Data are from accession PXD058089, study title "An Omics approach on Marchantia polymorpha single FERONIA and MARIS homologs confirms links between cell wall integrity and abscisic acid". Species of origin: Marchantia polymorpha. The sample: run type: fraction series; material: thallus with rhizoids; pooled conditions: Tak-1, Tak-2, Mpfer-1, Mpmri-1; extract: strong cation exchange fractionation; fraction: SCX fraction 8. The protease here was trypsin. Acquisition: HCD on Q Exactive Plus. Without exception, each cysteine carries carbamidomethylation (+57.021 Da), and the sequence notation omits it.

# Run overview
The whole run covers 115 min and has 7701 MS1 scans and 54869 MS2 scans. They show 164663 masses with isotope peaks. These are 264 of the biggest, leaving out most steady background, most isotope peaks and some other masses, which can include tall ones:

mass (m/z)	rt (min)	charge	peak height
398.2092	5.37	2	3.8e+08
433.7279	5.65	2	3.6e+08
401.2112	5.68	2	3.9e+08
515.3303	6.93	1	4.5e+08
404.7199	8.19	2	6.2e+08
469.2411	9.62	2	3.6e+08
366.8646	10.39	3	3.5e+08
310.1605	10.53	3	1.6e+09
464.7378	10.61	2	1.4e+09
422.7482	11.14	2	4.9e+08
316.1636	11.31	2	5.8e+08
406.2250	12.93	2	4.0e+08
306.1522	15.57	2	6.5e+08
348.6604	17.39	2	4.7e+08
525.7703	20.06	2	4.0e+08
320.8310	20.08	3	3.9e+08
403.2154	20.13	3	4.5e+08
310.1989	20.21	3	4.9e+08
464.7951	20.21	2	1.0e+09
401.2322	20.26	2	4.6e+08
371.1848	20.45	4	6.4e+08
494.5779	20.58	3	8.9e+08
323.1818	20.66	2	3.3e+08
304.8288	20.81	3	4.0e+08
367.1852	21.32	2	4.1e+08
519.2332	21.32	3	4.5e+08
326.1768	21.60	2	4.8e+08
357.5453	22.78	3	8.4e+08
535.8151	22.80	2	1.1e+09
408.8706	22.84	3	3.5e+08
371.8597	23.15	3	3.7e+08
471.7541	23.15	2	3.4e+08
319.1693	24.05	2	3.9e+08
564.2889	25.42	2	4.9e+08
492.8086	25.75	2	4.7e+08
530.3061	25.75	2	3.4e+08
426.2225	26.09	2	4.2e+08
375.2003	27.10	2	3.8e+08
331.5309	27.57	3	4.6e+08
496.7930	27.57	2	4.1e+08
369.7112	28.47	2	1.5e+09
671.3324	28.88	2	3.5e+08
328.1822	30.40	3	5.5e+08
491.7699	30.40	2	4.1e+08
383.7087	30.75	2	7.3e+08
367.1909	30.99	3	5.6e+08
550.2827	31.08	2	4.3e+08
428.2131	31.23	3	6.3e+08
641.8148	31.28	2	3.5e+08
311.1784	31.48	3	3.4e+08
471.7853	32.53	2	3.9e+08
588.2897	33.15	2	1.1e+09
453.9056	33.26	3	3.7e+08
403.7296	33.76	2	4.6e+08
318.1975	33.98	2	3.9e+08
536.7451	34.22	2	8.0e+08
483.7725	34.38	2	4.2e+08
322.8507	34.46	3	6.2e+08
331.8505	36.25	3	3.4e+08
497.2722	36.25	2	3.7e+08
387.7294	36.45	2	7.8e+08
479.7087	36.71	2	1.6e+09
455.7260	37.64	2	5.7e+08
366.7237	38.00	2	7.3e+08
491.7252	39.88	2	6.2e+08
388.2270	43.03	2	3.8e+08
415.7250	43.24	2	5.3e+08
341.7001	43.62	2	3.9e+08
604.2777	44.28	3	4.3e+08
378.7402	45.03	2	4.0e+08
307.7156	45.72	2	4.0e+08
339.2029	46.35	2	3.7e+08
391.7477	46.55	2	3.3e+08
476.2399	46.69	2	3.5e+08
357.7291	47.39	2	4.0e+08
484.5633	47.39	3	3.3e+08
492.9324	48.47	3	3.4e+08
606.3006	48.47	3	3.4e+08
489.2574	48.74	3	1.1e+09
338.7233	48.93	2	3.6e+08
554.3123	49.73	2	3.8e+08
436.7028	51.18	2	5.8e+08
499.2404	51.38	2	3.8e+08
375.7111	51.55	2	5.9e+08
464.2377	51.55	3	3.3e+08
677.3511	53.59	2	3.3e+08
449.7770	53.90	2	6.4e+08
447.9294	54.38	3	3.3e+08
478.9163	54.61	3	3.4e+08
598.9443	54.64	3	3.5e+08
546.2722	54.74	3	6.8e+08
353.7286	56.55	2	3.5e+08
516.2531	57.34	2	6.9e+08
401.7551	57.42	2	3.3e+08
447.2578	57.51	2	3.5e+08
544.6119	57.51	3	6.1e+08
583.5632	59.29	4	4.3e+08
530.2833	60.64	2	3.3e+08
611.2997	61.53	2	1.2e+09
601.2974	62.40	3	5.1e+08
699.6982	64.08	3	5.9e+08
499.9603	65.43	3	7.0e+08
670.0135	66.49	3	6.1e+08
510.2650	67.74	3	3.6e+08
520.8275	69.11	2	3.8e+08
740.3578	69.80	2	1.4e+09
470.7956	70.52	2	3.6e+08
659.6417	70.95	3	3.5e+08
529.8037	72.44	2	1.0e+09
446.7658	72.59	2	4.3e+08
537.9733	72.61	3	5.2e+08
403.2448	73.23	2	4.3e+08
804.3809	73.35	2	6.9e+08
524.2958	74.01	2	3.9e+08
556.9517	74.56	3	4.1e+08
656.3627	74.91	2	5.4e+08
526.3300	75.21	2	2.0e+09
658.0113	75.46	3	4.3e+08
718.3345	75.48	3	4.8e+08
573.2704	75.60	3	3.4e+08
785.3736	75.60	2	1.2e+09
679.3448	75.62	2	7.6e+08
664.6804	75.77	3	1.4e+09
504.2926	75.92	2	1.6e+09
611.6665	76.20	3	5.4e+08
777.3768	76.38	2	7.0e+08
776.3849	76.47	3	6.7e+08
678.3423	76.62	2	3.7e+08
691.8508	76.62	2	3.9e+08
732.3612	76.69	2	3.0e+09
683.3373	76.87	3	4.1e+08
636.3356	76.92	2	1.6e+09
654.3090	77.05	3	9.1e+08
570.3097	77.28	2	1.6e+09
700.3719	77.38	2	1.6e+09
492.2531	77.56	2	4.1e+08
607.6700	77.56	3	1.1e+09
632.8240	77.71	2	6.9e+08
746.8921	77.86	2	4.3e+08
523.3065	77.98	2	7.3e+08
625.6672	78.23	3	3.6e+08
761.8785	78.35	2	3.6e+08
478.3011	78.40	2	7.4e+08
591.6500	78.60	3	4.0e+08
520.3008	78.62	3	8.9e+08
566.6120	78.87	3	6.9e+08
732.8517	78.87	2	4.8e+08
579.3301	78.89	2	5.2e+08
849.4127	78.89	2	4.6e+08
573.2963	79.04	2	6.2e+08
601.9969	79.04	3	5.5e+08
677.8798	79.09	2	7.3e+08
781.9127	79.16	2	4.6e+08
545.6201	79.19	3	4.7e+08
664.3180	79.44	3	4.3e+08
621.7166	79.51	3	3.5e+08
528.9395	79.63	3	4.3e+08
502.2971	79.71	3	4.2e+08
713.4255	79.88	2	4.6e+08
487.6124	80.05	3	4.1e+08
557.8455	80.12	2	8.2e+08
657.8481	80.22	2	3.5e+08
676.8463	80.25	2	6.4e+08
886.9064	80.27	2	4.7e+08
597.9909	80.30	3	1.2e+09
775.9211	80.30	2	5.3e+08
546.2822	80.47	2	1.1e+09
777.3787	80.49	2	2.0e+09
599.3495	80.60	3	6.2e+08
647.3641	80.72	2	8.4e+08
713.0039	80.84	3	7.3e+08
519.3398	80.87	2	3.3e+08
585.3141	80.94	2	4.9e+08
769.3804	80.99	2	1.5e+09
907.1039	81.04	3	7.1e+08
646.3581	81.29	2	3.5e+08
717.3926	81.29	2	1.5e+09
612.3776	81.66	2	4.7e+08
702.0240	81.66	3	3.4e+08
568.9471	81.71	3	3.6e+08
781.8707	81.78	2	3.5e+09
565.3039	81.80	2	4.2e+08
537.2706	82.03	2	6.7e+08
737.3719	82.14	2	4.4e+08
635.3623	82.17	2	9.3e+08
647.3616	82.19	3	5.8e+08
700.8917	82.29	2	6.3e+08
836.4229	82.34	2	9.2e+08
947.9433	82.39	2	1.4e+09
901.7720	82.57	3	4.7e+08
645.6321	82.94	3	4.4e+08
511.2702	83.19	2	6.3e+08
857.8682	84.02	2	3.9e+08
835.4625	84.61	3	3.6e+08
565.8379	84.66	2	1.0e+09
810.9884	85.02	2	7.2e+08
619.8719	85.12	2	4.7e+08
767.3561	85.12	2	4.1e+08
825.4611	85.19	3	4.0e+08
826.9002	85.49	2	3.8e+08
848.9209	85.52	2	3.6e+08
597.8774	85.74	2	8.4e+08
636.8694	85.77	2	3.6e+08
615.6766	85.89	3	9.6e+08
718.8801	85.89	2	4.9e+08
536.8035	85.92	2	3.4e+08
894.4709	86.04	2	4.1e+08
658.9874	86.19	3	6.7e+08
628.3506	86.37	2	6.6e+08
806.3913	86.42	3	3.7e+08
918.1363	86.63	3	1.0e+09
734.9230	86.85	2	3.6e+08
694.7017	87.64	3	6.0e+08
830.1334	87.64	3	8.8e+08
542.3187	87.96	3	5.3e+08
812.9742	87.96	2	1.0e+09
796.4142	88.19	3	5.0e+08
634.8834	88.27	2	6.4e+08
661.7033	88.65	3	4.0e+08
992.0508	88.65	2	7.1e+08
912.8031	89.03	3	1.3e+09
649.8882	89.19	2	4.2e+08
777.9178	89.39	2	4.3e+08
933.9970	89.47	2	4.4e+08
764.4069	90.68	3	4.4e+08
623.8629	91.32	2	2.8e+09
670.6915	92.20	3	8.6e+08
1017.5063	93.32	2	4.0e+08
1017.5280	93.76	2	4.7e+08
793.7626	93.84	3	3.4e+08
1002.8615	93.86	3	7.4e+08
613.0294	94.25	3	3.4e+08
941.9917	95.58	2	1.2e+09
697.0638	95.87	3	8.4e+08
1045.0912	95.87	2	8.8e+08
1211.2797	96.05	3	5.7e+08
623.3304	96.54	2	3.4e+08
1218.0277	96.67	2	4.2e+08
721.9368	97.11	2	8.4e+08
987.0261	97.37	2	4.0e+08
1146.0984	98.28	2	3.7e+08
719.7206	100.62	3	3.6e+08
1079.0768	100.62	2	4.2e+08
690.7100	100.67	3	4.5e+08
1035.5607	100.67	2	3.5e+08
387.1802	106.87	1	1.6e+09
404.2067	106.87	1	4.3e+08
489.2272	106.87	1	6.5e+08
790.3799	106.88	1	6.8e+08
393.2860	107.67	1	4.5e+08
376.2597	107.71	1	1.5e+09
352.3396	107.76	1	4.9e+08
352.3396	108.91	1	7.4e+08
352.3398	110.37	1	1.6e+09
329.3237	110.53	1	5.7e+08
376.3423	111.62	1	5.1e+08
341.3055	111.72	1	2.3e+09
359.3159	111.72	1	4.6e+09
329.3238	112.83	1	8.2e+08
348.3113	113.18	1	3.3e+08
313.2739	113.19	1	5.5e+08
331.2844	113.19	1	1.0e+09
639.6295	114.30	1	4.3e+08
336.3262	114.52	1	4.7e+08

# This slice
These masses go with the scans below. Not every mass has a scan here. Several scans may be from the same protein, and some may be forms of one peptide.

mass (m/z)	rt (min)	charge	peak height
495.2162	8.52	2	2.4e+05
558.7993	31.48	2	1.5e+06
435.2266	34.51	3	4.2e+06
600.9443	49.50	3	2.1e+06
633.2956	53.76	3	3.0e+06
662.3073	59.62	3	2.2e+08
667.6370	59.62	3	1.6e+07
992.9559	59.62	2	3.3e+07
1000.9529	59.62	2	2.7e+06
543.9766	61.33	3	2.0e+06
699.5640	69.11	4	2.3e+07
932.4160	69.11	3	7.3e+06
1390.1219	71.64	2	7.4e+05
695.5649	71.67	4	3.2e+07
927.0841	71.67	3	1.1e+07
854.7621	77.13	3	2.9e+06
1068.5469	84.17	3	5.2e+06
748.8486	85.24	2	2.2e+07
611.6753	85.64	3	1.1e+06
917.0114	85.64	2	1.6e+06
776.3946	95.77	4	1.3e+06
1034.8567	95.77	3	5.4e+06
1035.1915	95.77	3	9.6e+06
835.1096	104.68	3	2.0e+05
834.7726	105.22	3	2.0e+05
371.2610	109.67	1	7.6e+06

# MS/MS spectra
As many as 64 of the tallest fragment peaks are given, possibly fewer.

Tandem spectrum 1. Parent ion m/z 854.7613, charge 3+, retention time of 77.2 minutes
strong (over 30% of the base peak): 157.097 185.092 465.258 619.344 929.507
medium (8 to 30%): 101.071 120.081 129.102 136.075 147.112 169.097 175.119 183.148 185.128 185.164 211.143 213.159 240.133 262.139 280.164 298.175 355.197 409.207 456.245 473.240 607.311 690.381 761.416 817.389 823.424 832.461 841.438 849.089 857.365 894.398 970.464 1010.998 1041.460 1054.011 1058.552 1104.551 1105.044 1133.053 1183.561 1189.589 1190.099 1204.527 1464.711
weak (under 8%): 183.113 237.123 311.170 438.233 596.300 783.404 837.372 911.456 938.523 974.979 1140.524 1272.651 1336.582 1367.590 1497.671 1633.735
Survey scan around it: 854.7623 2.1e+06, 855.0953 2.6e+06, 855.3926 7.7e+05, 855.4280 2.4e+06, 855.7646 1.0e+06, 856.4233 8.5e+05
What each peak is: 929.51 y9; 619.34 y5; 185.09 b2; 157.10 a2; 465.26 y9++; 1133.05 y21++; 129.10 y1-H2O; 136.08 Y immonium; 1190.10 y22++ isotope; 690.38 y6; 298.18 b3; 1058.55 y10; 409.21 y3; 147.11 y1; 761.42 y7; 211.14 int PL; 280.16 b3-H2O; 1105.04 y20++ isotope; 1189.59 y22++; 832.46 y8; 262.14 y2; 456.25 b5; 1054.01 y19++; 120.08 F immonium; 841.44 b9; 473.24 int PLFD; 817.39 b15++; 849.09 parent-NH3+++; 355.20 b4; 101.07 Q immonium; 183.15 int PL-CO; 240.13 int PAA; 823.42 b9-H2O; 169.10 int PA; 1104.55 y20++; 607.31 b12++; 438.23 b5-H2O; 311.17 int PAAA; 974.98 y17++; 596.30 b7-H2O
Call: SPLGTSAQVEKDYQEPAAAPLFDK 99%

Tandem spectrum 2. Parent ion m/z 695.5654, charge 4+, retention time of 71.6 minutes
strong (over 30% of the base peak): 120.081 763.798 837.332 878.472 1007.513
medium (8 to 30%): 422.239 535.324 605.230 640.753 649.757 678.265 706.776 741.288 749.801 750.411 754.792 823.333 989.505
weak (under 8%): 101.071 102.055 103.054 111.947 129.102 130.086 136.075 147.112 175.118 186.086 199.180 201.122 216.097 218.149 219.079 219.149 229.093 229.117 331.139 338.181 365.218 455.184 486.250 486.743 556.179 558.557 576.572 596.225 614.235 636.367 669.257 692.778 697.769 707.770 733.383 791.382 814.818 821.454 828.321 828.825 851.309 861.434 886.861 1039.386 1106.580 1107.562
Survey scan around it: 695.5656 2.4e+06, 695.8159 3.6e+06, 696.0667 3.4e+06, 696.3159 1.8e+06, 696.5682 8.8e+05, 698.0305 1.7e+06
What each peak is: 763.80 b16++; 120.08 F immonium; 1007.51 y10; 837.33 b17++; 878.47 y9; 706.78 b15++; 422.24 y4; 640.75 b13-H2O++; 649.76 b13++; 750.41 y7; 678.27 b14++; 605.23 b12-H2O++; 535.32 y5; 754.79 b16-H2O++; 989.51 y10-H2O; 218.15 y2; 821.45 y8; 102.06 E immonium; 147.11 y1; 1106.58 y11; 129.10 y1-H2O; 636.37 y6; 558.56 b17+++; 828.83 b17-NH3++; 828.32 b17-H2O++; 365.22 y3; 614.24 b12++; 201.12 y2-NH3; 229.09 int GGN; 229.12 int VE; 697.77 b15-H2O++; 219.08 a2; 556.18 b5; 186.09 int AN; 1039.39 b10; 851.31 b8; 130.09 y1-NH3; 669.26 b14-H2O++; 216.10 int NT; 733.38 y7-NH3; 886.86 b18++
Call: DMDGHGTHTSSTAGGNFVEGANTLGFAK 99%

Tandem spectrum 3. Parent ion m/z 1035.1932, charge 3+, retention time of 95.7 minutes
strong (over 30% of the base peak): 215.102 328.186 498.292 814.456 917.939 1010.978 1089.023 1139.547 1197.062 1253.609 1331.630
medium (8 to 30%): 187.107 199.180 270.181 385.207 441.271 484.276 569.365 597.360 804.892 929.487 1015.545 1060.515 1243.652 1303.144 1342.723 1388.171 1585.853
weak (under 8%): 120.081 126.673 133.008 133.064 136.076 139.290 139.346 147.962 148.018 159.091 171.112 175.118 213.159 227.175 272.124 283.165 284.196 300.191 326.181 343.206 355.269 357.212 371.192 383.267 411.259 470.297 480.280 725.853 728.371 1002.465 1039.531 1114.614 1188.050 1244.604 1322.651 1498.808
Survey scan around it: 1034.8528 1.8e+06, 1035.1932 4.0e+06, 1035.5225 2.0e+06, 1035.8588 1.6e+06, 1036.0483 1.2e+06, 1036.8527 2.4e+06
What each peak is: 328.19 b3; 1253.61 y23++; 1197.06 y22++; 215.10 b2; 1139.55 y21++; 1089.02 y20++; 1010.98 y18++; 917.94 y17++; 498.29 b5; 814.46 y8; 597.36 b6; 1303.14 y24++; 187.11 a2; 385.21 int GVLD; 1060.52 y19++; 441.27 b4; 270.18 int IGV; 804.89 y15++; 929.49 y9; 569.37 a6; 199.18 int II-CO; 1244.60 y23-H2O++; 175.12 y1; 1322.65 y25-H2O++; 227.18 int II; 1188.05 y22-H2O++; 470.30 a5; 383.27 int VIIG; 284.20 int IIG; 480.28 b5-H2O; 300.19 a3; 343.21 y3; 159.09 W immonium; 136.08 Y immonium; 326.18 y3-NH3; 213.16 int VI; 171.11 int IG; 1002.47 y18-NH3++; 120.08 F immonium; 725.85 y13++
Call: DVIIGVLDTGVWPESASYRDDGFGPIPAR selected as M+1 99%

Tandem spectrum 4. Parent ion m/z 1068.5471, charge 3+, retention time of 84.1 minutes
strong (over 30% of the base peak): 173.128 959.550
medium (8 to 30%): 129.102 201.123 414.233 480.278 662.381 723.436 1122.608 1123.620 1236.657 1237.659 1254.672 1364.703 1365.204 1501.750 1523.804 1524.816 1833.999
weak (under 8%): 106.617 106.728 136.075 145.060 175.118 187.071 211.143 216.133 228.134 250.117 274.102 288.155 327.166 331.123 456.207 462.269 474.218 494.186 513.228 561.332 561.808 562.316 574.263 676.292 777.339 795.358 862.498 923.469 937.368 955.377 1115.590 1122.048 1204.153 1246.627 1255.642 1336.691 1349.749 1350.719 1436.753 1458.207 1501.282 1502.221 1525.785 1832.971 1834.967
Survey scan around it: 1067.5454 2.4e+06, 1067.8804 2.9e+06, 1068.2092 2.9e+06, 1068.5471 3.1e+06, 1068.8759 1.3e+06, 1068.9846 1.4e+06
What each peak is: 959.55 y9; 173.13 a2; 1123.62 y21++; 1237.66 y11 isotope; 1236.66 y11; 1122.61 y10; 201.12 b2; 480.28 y9++; 414.23 int PTSK; 1524.82 y14 isotope; 1523.80 y14; 662.38 y6; 274.10 int SGE; 862.50 y8; 175.12 y1; 462.27 y4; 676.29 b7-H2O; 136.08 Y immonium; 1349.75 y12; 513.23 b6-H2O; 216.13 int SK; 937.37 b9-H2O; 955.38 b9; 561.33 y5; 211.14 int PL; 561.81 y10++; 145.06 int SG; 228.13 int LN; 288.16 b3; 777.34 b8-H2O; 474.22 b5; 331.12 int SGEG; 795.36 b8; 327.17 b4-H2O; 456.21 b5-H2O; 187.07 int GE
Call: SISGEGYTCPTSKPLVSSLNYPSLTVSSLR selected as M+3 99%

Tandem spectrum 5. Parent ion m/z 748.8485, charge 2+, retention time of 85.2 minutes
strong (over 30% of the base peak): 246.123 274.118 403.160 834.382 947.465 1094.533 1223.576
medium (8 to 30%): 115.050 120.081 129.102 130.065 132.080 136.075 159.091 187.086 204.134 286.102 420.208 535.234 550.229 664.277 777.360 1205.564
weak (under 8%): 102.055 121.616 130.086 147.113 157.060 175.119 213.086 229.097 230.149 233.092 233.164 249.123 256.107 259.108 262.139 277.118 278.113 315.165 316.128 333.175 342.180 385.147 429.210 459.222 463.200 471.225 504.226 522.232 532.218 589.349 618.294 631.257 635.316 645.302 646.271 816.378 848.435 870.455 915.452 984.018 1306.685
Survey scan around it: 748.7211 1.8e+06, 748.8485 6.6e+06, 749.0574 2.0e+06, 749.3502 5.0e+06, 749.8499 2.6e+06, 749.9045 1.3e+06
What each peak is: 834.38 y8; 274.12 b2; 246.12 a2; 403.16 b3; 1094.53 y10; 947.47 y9; 1223.58 y11; 664.28 y6; 420.21 y4; 535.23 y5; 777.36 y7; 550.23 b4; 204.13 y2; 129.10 y1-H2O; 1205.56 y11-H2O; 120.08 F immonium; 159.09 W immonium; 277.12 int EF; 249.12 int EF-CO; 316.13 int WE; 816.38 y8-H2O; 102.06 E immonium; 147.11 y1; 385.15 b3-H2O; 333.18 y3; 522.23 a4; 645.30 b5-H2O; 315.17 y3-H2O; 256.11 b2-H2O; 532.22 b4-H2O; 130.09 y1-NH3; 646.27 y6-H2O; 259.11 int EF-H2O
Call: SWEFLGLEDSEGK 99%

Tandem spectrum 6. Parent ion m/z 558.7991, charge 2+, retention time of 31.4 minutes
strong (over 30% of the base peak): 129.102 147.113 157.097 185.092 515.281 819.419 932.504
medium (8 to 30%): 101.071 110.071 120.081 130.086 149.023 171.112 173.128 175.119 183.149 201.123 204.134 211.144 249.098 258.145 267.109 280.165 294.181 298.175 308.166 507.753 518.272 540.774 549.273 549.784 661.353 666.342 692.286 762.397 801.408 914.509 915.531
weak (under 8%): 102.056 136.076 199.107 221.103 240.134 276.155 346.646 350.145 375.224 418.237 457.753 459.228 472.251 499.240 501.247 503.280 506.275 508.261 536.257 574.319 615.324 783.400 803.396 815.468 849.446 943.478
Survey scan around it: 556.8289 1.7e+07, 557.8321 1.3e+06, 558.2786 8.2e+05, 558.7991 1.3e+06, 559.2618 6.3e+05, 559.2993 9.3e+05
Compared with scan 1, this peptide measures about 1445.68 Da lighter. Recurring here: scan 1's b2, b3 and y1.
What each peak is: 819.42 y8; 157.10 a2; 185.09 b2; 129.10 y1-H2O; 932.50 y9; 147.11 y1; 515.28 y10++; 762.40 y7; 183.15 int PL-CO; 130.09 y1-NH3; 661.35 y6; 298.18 b3; 280.17 b3-H2O; 211.14 int PL; 258.15 y2-H2O; 801.41 y8-H2O; 171.11 int LG; 101.07 Q immonium; 276.16 y2; 102.06 E immonium; 506.28 y10-H2O++; 375.22 y3; 503.28 y4; 574.32 y5; 457.75 y9-H2O++
Call: SPLGTSAQVEK 99%

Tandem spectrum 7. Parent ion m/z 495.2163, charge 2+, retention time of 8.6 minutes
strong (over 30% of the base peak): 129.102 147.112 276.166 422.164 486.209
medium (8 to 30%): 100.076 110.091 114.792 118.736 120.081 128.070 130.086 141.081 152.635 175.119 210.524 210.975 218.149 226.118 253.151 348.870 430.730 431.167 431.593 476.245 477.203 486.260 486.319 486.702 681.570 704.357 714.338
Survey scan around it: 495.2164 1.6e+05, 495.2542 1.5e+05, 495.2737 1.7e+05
What each peak is: -
Call: none found

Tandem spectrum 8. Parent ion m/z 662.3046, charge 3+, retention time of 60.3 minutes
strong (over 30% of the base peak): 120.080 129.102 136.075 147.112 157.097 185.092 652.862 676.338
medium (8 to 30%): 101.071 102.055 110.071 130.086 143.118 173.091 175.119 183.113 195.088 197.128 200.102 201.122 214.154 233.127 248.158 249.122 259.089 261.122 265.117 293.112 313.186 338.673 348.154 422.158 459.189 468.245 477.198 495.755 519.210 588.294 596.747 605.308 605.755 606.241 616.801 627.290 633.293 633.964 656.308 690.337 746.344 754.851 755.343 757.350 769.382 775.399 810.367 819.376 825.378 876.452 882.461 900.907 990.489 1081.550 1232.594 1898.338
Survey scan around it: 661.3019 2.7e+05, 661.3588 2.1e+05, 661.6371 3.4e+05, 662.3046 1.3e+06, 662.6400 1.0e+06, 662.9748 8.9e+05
What each peak is: 136.08 Y immonium; 676.34 y6; 157.10 a2; 129.10 y1-H2O; 185.09 b2; 147.11 y1; 120.08 F immonium; 468.25 y4; 690.34 y14++; 605.31 y5; 616.80 y13++; 110.07 H immonium; 819.38 y16++; 130.09 y1-NH3; 876.45 y8; 775.40 y7; 348.15 b3; 293.11 int YE; 1232.59 y13; 606.24 b5; 810.37 y16-H2O++; 248.16 y2; 990.49 y9; 656.31 parent-H2O+++; 265.12 int YT; 746.34 y15-NH3++; 477.20 b4; 900.91 y17++; 754.85 y15++; 201.12 int TV; 261.12 int PY; 102.06 E immonium; 233.13 int PY-CO; 633.29 y18+++; 183.11 int TV-H2O; 459.19 b4-H2O; 338.67 y6++; 588.29 y12++; 259.09 int EE; 195.09 int HG; 495.76 y9++
Call: SPYEEFGGGANTVAHGYTK 99%

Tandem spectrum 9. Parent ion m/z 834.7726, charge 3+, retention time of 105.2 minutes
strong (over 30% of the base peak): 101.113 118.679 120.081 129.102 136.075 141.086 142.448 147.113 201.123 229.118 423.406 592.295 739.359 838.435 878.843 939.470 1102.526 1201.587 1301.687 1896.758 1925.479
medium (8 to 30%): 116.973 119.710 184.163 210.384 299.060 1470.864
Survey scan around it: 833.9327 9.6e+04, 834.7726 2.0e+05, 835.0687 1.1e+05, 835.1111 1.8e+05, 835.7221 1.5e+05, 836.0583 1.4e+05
What each peak is: 739.36 y7; 939.47 y9; 201.12 y2-NH3; 1102.53 y10; 120.08 F immonium; 136.08 Y immonium; 592.30 y6; 129.10 y1-H2O; 1201.59 y11; 1301.69 b14; 838.44 y8; 147.11 y1
Call: GSGLGAEIVGTFVLVYTVFSATDAK 90%

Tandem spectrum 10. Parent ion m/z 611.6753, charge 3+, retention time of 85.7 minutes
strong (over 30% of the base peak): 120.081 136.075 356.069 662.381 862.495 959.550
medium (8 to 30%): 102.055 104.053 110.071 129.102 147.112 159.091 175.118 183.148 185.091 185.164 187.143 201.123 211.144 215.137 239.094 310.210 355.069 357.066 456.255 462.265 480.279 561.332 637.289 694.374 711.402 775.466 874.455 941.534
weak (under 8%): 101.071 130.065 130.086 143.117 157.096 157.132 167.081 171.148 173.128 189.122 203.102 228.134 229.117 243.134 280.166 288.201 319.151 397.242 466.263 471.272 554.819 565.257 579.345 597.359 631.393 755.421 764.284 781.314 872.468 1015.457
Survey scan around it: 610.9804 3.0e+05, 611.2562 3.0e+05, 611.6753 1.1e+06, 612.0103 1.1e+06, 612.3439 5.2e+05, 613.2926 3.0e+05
What each peak is: 136.08 Y immonium; 959.55 y9; 662.38 y6; 862.50 y8; 480.28 y9++; 462.27 y4; 561.33 y5; 175.12 y1; 711.40 b7; 211.14 b2; 775.47 y7; 183.15 a2; 874.46 b8; 694.37 b7-NH3; 941.53 y9-H2O; 310.21 b3; 201.12 int SL; 185.09 int PS; 187.14 int LT-CO; 215.14 int LT; 173.13 int SL-CO; 167.08 int PS-H2O; 288.20 y2; 157.10 int PS-CO; 471.27 y9-H2O++; 579.35 b6-H2O; 597.36 b6; 397.24 b4; 228.13 int LN; 466.26 b5-H2O
Call: PLVSSLNYPSLTVSSLR 99%

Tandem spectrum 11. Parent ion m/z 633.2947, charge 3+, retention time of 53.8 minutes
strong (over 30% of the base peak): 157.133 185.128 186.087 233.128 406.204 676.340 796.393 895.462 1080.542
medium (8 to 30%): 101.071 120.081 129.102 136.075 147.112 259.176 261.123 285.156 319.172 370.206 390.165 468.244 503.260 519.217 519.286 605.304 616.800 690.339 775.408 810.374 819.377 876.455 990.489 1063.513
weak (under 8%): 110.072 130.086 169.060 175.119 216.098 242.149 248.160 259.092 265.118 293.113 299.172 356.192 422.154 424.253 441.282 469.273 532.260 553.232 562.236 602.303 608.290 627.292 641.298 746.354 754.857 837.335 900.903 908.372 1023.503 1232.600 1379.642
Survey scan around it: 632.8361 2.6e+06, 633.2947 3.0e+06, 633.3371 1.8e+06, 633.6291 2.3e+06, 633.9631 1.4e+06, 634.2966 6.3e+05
Compared with scan 8, the neutral mass is about 87.03 Da lighter. Recurring here: that scan's y8, y9, y13, y13++, y14++, y15++, y16++ and y17++. Shifted by that mass: that scan's b3 to 261.12 (b2 here), b4 to 390.17 (b3 here).
What each peak is: 233.13 a2; 676.34 y6; 186.09 int GGA; 261.12 b2; 136.08 Y immonium; 468.24 y4; 775.41 y7; 605.30 y5; 390.17 b3; 120.08 F immonium; 690.34 y14++; 616.80 y13++; 147.11 y1; 129.10 y1-H2O; 876.46 y8; 819.38 y16++; 810.37 y16-H2O++; 990.49 y9; 1232.60 y13; 248.16 y2; 754.86 y15++; 900.90 y17++; 110.07 H immonium; 130.09 y1-NH3; 746.35 y15-NH3++; 908.37 b9; 627.29 parent-H2O+++; 422.15 int YEE; 608.29 y13-NH3++; 837.34 b8
Call: PYEEFGGGANTVAHGYTK 99%

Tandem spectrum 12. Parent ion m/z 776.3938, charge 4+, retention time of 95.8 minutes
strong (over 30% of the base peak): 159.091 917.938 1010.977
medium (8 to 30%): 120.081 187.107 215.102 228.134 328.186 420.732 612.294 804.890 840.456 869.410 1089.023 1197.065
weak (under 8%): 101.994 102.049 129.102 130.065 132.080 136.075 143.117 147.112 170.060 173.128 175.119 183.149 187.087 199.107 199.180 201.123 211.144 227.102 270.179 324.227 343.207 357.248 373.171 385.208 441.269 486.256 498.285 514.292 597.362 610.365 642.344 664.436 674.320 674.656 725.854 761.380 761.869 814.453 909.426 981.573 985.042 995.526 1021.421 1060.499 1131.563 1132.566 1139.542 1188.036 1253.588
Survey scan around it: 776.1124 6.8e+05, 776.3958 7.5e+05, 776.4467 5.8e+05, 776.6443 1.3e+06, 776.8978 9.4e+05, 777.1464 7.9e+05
What each peak is: 917.94 y17++; 1010.98 y18++; 159.09 W immonium; 215.10 b2; 804.89 y15++; 328.19 b3; 612.29 y17+++; 187.11 a2; 120.08 F immonium; 869.41 y16++; 1197.07 y22++; 1089.02 y20++; 814.45 y8; 1139.54 y21++; 674.66 y18+++ isotope; 597.36 b6; 498.29 b5; 343.21 y3; 175.12 y1; 725.85 y13++; 270.18 int IGV; 136.08 Y immonium; 761.38 y14++; 674.32 y18+++; 610.37 y6; 441.27 b4; 1253.59 y23++; 227.10 int PE; 211.14 int PI; 1060.50 y19++; 385.21 int GVLD; 373.17 int DTGV; 199.11 int PE-CO; 183.15 int PI-CO; 909.43 y17-NH3++
Call: DVIIGVLDTGVWPESASYRDDGFGPIPAR 99%

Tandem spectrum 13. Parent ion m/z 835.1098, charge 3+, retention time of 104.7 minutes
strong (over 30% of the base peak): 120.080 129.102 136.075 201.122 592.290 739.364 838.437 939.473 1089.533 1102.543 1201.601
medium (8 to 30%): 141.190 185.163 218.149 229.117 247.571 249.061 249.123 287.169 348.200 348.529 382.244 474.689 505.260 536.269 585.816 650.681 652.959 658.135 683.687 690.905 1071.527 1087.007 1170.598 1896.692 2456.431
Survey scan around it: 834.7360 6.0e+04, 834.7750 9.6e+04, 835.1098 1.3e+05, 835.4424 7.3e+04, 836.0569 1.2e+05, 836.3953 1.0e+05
What each peak is: 1102.54 y10; 120.08 F immonium; 739.36 y7; 136.08 Y immonium; 939.47 y9; 201.12 y2-NH3; 592.29 y6; 838.44 y8; 129.10 y1-H2O; 1201.60 y11; 249.12 int TF; 505.26 y5; 1170.60 b13-H2O; 1071.53 b12-H2O; 218.15 y2
Call: GSGLGAEIVGTFVLVYTVFSATDAK selected as M+1 90%

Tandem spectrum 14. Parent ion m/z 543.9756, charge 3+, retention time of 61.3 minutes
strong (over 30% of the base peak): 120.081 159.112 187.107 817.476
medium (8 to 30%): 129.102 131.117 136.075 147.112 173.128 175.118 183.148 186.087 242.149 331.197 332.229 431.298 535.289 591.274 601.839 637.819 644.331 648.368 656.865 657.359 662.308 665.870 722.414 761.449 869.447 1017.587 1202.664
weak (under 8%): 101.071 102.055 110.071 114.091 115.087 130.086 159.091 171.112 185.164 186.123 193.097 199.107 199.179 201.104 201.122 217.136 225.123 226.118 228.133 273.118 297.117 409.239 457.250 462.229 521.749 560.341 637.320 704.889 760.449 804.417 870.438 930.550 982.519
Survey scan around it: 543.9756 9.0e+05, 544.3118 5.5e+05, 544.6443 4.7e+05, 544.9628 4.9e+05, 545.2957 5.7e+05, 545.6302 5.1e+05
What each peak is: 159.11 a2; 817.48 y8; 187.11 b2; 129.10 y1-H2O; 242.15 int LQ; 601.84 y12++; 657.36 y13-NH3++; 1017.59 y10; 722.41 y14++; 1202.66 y12; 147.11 y1; 656.87 y13-H2O++; 186.09 int QG; 173.13 int SI-CO; 431.30 y4; 332.23 y3; 665.87 y13++; 101.07 Q immonium; 102.06 E immonium; 560.34 y5; 930.55 y9; 130.09 y1-NH3; 760.45 y7; 186.12 int GK; 201.12 int SI; 273.12 int GQS; 409.24 y8++; 171.11 int IG
Call: SVLQGQSIGSLEVGKK 99%

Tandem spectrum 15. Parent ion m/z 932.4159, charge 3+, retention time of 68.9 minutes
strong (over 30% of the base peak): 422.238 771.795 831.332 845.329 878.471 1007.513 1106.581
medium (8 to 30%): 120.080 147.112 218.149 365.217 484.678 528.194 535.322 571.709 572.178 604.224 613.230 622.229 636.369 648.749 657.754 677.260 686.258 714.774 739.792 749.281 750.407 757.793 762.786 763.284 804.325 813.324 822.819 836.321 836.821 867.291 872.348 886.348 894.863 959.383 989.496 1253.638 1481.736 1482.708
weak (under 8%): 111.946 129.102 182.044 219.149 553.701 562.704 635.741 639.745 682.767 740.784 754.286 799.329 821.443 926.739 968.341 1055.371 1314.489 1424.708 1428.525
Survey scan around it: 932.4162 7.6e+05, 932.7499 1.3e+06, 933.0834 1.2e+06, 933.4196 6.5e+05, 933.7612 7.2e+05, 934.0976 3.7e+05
Relative to scan 2, this peptide measures about 15.99 Da heavier. Shared peaks include scan 2's y4, y5, y6, y7, y8, y9, y10 and y11. Shifted by that mass, divided by the ion's charge: scan 2's b5 to 572.18, b8 to 867.29, b10 to 1055.37, b12++ to 622.23, b13++ to 657.75.
What each peak is: 1007.51 y10; 771.80 b16++; 845.33 b17++; 878.47 y9; 1106.58 y11; 422.24 y4; 613.23 b12-H2O++; 648.75 b13-H2O++; 1481.74 y15; 894.86 b18++; 989.50 y10-H2O; 714.77 b15++; 836.82 b17-NH3++; 657.75 b13++; 218.15 y2; 1253.64 y12; 750.41 y7; 120.08 F immonium; 763.28 b16-NH3++; 836.32 b17-H2O++; 762.79 b16-H2O++; 686.26 b14++; 572.18 b5; 959.38 b19++; 365.22 y3; 636.37 y6; 867.29 b8; 147.11 y1; 886.35 b18-NH3++; 622.23 b12++; 571.71 b11++; 677.26 b14-H2O++; 535.32 y5; 528.19 b10++; 484.68 b9++; 129.10 y1-H2O; 926.74 parent-NH3+++; 1314.49 b13; 562.70 b11-H2O++; 1428.53 b15; 968.34 b9; 821.44 y8; 1055.37 b10; 1424.71 y14
Call: DM[Oxidation]DGHGTHTSSTAGGNFVEGANTLGFAK 99%

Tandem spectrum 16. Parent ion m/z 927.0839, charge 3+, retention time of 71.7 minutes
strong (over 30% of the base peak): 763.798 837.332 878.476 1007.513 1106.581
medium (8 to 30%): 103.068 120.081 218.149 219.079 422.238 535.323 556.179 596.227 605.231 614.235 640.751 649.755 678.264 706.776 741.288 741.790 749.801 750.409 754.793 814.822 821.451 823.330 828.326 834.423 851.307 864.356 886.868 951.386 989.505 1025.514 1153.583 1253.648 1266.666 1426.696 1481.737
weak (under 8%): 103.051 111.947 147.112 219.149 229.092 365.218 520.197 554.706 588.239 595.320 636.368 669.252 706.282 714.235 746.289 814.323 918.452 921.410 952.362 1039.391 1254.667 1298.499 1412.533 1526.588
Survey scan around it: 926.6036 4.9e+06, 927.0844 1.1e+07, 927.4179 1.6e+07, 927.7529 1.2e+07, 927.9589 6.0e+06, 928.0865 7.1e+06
Same neutral mass as scan 2, at another charge and at about the same time. Shared peaks include that scan's y4, y5, y6, y7, y8, y9, y10 and y11.
What each peak is: 1007.51 y10; 763.80 b16++; 837.33 b17++; 878.48 y9; 1106.58 y11; 422.24 y4; 706.78 b15++; 605.23 b12-H2O++; 640.75 b13-H2O++; 1253.65 y12; 754.79 b16-H2O++; 120.08 F immonium; 886.87 b18++; 1481.74 y15; 828.33 b17-H2O++; 678.26 b14++; 750.41 y7; 821.45 y8; 951.39 b19++; 218.15 y2; 989.51 y10-H2O; 649.76 b13++; 535.32 y5; 556.18 b5; 614.24 b12++; 219.08 a2; 851.31 b8; 1298.50 b13; 921.41 parent-NH3+++; 520.20 b10++; 365.22 y3; 952.36 b9; 147.11 y1; 1526.59 b16; 636.37 y6; 554.71 b11-H2O++; 229.09 int GGN; 1412.53 b15; 1039.39 b10
Call: DMDGHGTHTSSTAGGNFVEGANTLGFAK 99%
Further peaks fit a co-eluting peptide: GELQCIGATTLDEYRK/2 at m/z 927.45, with 588.24 b5; 595.32 y4; 1153.58 y10; 1266.67 y11; 1426.70 y12

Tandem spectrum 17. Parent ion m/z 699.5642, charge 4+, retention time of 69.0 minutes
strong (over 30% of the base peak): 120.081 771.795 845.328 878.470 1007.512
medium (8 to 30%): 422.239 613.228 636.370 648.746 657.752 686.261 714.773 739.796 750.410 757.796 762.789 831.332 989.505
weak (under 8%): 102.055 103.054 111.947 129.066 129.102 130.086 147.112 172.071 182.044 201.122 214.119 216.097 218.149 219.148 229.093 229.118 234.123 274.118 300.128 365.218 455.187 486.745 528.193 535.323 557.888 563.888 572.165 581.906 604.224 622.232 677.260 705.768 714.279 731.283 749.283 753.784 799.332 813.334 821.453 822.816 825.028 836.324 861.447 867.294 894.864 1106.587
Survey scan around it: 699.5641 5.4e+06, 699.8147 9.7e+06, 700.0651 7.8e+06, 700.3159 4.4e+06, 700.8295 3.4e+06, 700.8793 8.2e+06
The same neutral mass as scan 15, at another charge and at about the same time. Shared peaks include that scan's y4, y5, y6, y7, y8, y9, y10 and y11.
What each peak is: 771.80 b16++; 120.08 F immonium; 1007.51 y10; 845.33 b17++; 878.47 y9; 714.77 b15++; 422.24 y4; 648.75 b13-H2O++; 750.41 y7; 686.26 b14++; 657.75 b13++; 762.79 b16-H2O++; 613.23 b12-H2O++; 989.51 y10-H2O; 636.37 y6; 535.32 y5; 218.15 y2; 563.89 b17+++; 147.11 y1; 821.45 y8; 1106.59 y11; 836.32 b17-H2O++; 102.06 E immonium; 129.10 y1-H2O; 622.23 b12++; 229.12 int VE; 365.22 y3; 229.09 int GGN; 705.77 b15-H2O++; 677.26 b14-H2O++; 894.86 b18++; 861.45 y9-NH3; 201.12 y2-NH3; 130.09 y1-NH3; 172.07 int GN; 216.10 int NT; 867.29 b8; 300.13 int AGGN; 528.19 b10++; 129.07 int AG
Call: DM[Oxidation]DGHGTHTSSTAGGNFVEGANTLGFAK 99%

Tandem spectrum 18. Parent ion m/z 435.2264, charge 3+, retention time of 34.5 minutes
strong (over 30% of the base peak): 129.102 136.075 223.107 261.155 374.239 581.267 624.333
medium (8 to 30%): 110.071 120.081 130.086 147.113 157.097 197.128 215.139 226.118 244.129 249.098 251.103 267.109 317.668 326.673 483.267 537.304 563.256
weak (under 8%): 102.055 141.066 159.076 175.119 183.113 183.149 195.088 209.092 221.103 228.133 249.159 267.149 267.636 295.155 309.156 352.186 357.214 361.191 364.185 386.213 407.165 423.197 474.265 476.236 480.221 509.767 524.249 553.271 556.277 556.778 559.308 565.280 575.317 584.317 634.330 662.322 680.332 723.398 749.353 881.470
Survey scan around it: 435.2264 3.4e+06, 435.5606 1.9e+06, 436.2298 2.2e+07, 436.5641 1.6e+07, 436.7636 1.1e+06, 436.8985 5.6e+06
What each peak is: 129.10 a2; 261.16 y2; 136.08 Y immonium; 374.24 y3; 624.33 y5; 223.11 int SY-CO; 581.27 b6; 537.30 y4; 251.10 int SY; 110.07 H immonium; 244.13 y2-NH3; 147.11 y1; 267.11 int EH; 563.26 b6-H2O; 249.10 int EH-H2O; 157.10 b2; 130.09 y1-NH3; 102.06 E immonium; 680.33 b7; 881.47 y8; 553.27 a6; 749.35 b8-H2O; 364.19 int SYL; 423.20 b4; 480.22 b5; 159.08 int GT; 509.77 y9++; 662.32 b7-H2O; 565.28 y10-H2O++; 723.40 y6; 228.13 int LN; 357.21 y3-NH3; 141.07 int GT-H2O; 195.09 int HG
Call: GVEHGTVSYLNK 99%

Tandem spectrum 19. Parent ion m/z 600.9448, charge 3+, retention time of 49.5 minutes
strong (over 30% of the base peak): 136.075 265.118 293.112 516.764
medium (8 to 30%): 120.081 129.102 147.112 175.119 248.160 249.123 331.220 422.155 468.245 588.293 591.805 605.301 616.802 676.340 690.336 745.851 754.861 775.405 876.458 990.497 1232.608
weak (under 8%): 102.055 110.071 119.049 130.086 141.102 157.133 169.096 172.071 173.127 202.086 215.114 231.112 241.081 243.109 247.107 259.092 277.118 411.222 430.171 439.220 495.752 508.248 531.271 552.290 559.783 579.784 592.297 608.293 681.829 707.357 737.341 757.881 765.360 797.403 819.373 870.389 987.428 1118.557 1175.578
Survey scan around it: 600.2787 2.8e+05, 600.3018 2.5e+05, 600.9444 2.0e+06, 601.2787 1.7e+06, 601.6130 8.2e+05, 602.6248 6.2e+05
Relative to scan 11, this peptide measures about 97.05 Da lighter. Shared peaks include that scan's y7, y8, y9, y13, y13++, y14++, y15++ and y16++. Moved by the same mass: that scan's b3 to 293.11 (b2 here).
What each peak is: 136.08 Y immonium; 265.12 a2; 293.11 b2; 616.80 y13++; 676.34 y6; 129.10 y1-H2O; 120.08 F immonium; 690.34 y14++; 468.25 y4; 422.16 b3; 605.30 y5; 249.12 int EF-CO; 147.11 y1; 990.50 y9; 588.29 y12++; 876.46 y8; 745.85 y15-H2O++; 775.41 y7; 248.16 y2; 754.86 y15++; 1232.61 y13; 608.29 y13-NH3++; 110.07 H immonium; 259.09 int EE; 102.06 E immonium; 172.07 int GGG; 559.78 y11++; 130.09 y1-NH3; 531.27 y10++; 819.37 y16++; 241.08 int EE-H2O; 1175.58 y12; 495.75 y9++; 1118.56 y11; 579.78 y12-NH3++; 411.22 y3; 277.12 int EF; 243.11 int GAN; 681.83 y14-NH3++
Call: YEEFGGGANTVAHGYTK 99%

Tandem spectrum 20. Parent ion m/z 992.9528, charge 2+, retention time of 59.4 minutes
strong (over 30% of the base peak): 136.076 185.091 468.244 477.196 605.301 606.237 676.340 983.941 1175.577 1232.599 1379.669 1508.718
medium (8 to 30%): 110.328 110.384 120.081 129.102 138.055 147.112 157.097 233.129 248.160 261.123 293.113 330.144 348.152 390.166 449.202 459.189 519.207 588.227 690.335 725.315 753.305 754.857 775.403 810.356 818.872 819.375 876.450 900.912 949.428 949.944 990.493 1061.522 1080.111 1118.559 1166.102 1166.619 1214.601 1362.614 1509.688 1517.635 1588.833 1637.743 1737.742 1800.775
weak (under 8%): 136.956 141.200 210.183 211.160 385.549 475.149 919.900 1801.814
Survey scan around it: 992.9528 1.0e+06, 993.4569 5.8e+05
Same neutral mass as scan 8, at another charge. Shared peaks include that scan's y7, y8, y9, y13, y14++, y15++, y16++ and y17++.
What each peak is: 1232.60 y13; 1379.67 y14; 468.24 y4; 606.24 b5; 605.30 y5; 676.34 y6; 477.20 b4; 136.08 Y immonium; 983.94 parent-H2O++; 1175.58 y12; 185.09 b2; 1508.72 y15; 348.15 b3; 157.10 a2; 753.31 b6; 519.21 int PYEE; 390.17 int PYE; 1118.56 y11; 1637.74 y16; 819.38 y16++; 990.49 y9; 248.16 y2; 775.40 y7; 725.32 a6; 293.11 int YE; 588.23 b5-H2O; 900.91 y17++; 949.43 y18++; 233.13 int PY-CO; 690.34 y14++; 876.45 y8; 449.20 a4; 261.12 int PY; 1061.52 y10; 1737.74 b17; 147.11 y1; 129.10 y1-H2O; 459.19 b4-H2O; 1214.60 y13-H2O; 120.08 F immonium; 330.14 b3-H2O; 754.86 y15++; 919.90 b18++
Call: SPYEEFGGGANTVAHGYTK 99%

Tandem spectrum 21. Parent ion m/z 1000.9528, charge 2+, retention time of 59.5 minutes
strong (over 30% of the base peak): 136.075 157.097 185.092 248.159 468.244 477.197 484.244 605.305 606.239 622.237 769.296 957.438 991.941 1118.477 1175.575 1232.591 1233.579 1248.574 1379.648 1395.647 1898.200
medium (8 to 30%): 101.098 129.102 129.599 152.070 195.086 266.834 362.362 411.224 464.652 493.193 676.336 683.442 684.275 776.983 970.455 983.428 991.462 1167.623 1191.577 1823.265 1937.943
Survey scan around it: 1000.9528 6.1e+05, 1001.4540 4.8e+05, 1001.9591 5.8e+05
What each peak is: -
Call: no peptide assigned

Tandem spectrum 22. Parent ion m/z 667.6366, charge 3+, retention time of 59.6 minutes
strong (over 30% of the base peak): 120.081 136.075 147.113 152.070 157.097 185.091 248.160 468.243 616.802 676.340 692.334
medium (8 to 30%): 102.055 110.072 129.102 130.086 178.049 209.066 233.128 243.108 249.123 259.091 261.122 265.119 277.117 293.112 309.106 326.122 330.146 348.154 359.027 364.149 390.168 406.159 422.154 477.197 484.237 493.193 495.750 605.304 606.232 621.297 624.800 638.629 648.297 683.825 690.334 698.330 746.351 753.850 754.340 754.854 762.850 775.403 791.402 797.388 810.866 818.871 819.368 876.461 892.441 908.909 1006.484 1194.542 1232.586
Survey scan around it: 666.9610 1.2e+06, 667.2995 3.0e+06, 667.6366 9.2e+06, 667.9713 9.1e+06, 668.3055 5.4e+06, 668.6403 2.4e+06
What each peak is: -
Call: unknown

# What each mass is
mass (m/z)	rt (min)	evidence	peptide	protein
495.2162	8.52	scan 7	unknown	-
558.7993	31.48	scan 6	SPLGTSAQVEK	Uncharacterized protein (A0A176W9S1)
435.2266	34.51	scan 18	GVEHGTVSYLNK	Amidohydrolase-related domain-containing protein (A0A176WK14)
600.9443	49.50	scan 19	YEEFGGGANTVAHGYTK	Uncharacterized protein (A0A176W9S1)
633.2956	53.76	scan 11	PYEEFGGGANTVAHGYTK	Uncharacterized protein (A0A176W9S1)
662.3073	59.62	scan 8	SPYEEFGGGANTVAHGYTK	Uncharacterized protein (A0A176W9S1)
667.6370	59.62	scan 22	unknown	-
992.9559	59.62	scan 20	SPYEEFGGGANTVAHGYTK	Uncharacterized protein (A0A176W9S1)
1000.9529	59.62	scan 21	unknown	-
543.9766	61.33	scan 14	SVLQGQSIGSLEVGKK	Amidohydrolase-related domain-containing protein (A0A176WK14)
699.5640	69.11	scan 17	DM[Oxidation]DGHGTHTSSTAGGNFVEGANTLGFAK	Subtilisin-like protease SBT5.3 (A0A176WHY1)
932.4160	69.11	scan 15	DM[Oxidation]DGHGTHTSSTAGGNFVEGANTLGFAK	Subtilisin-like protease SBT5.3 (A0A176WHY1)
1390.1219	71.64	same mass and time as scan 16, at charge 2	DMDGHGTHTSSTAGGNFVEGANTLGFAK	Subtilisin-like protease SBT5.3 (A0A176WHY1)
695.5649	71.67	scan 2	DMDGHGTHTSSTAGGNFVEGANTLGFAK	Subtilisin-like protease SBT5.3 (A0A176WHY1)
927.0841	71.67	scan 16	DMDGHGTHTSSTAGGNFVEGANTLGFAK	Subtilisin-like protease SBT5.3 (A0A176WHY1)
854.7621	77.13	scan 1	SPLGTSAQVEKDYQEPAAAPLFDK	Uncharacterized protein (A0A176W9S1)
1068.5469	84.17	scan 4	SISGEGYTCPTSKPLVSSLNYPSLTVSSLR selected as M+3	Subtilisin-like protease SBT5.3 (A0A176WHY1)
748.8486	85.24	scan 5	SWEFLGLEDSEGK	Subtilisin-like protease SBT5.3 (A0A176WHY1)
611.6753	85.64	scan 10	PLVSSLNYPSLTVSSLR	Subtilisin-like protease SBT5.3 (A0A176WHY1)
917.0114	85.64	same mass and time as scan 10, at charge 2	PLVSSLNYPSLTVSSLR	Subtilisin-like protease SBT5.3 (A0A176WHY1)
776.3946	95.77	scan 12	DVIIGVLDTGVWPESASYRDDGFGPIPAR	Subtilisin-like protease SBT5.3 (A0A176WHY1)
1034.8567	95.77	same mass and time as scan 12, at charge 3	DVIIGVLDTGVWPESASYRDDGFGPIPAR	Subtilisin-like protease SBT5.3 (A0A176WHY1)
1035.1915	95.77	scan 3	DVIIGVLDTGVWPESASYRDDGFGPIPAR selected as M+1	Subtilisin-like protease SBT5.3 (A0A176WHY1)
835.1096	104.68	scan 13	GSGLGAEIVGTFVLVYTVFSATDAK selected as M+1	Uncharacterized protein (A0A176W9S1)
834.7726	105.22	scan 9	GSGLGAEIVGTFVLVYTVFSATDAK	Uncharacterized protein (A0A176W9S1)
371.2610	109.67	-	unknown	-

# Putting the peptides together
- Scans 1, 6, 8, 9, 11, 13, 19 and 20: 6 peptides of Uncharacterized protein (AXG93_3102s1480, A0A176W9S1). These scans cover residues 19-42 and 155-198 of its 285 residues.
- Scans 2, 3, 4, 5, 10, 12, 15, 16 and 17: 5 peptides of Subtilisin-like protease SBT5.3 (AXG93_1409s1070, A0A176WHY1). These scans cover residues 105-117, 132-160, 210-237 and 650-679 of its 768 residues.
- Scans 14 and 18: 2 peptides of Amidohydrolase-related domain-containing protein (AXG93_3105s1110, A0A176WK14). These scans cover residues 179-190 and 292-307 of its 390 residues.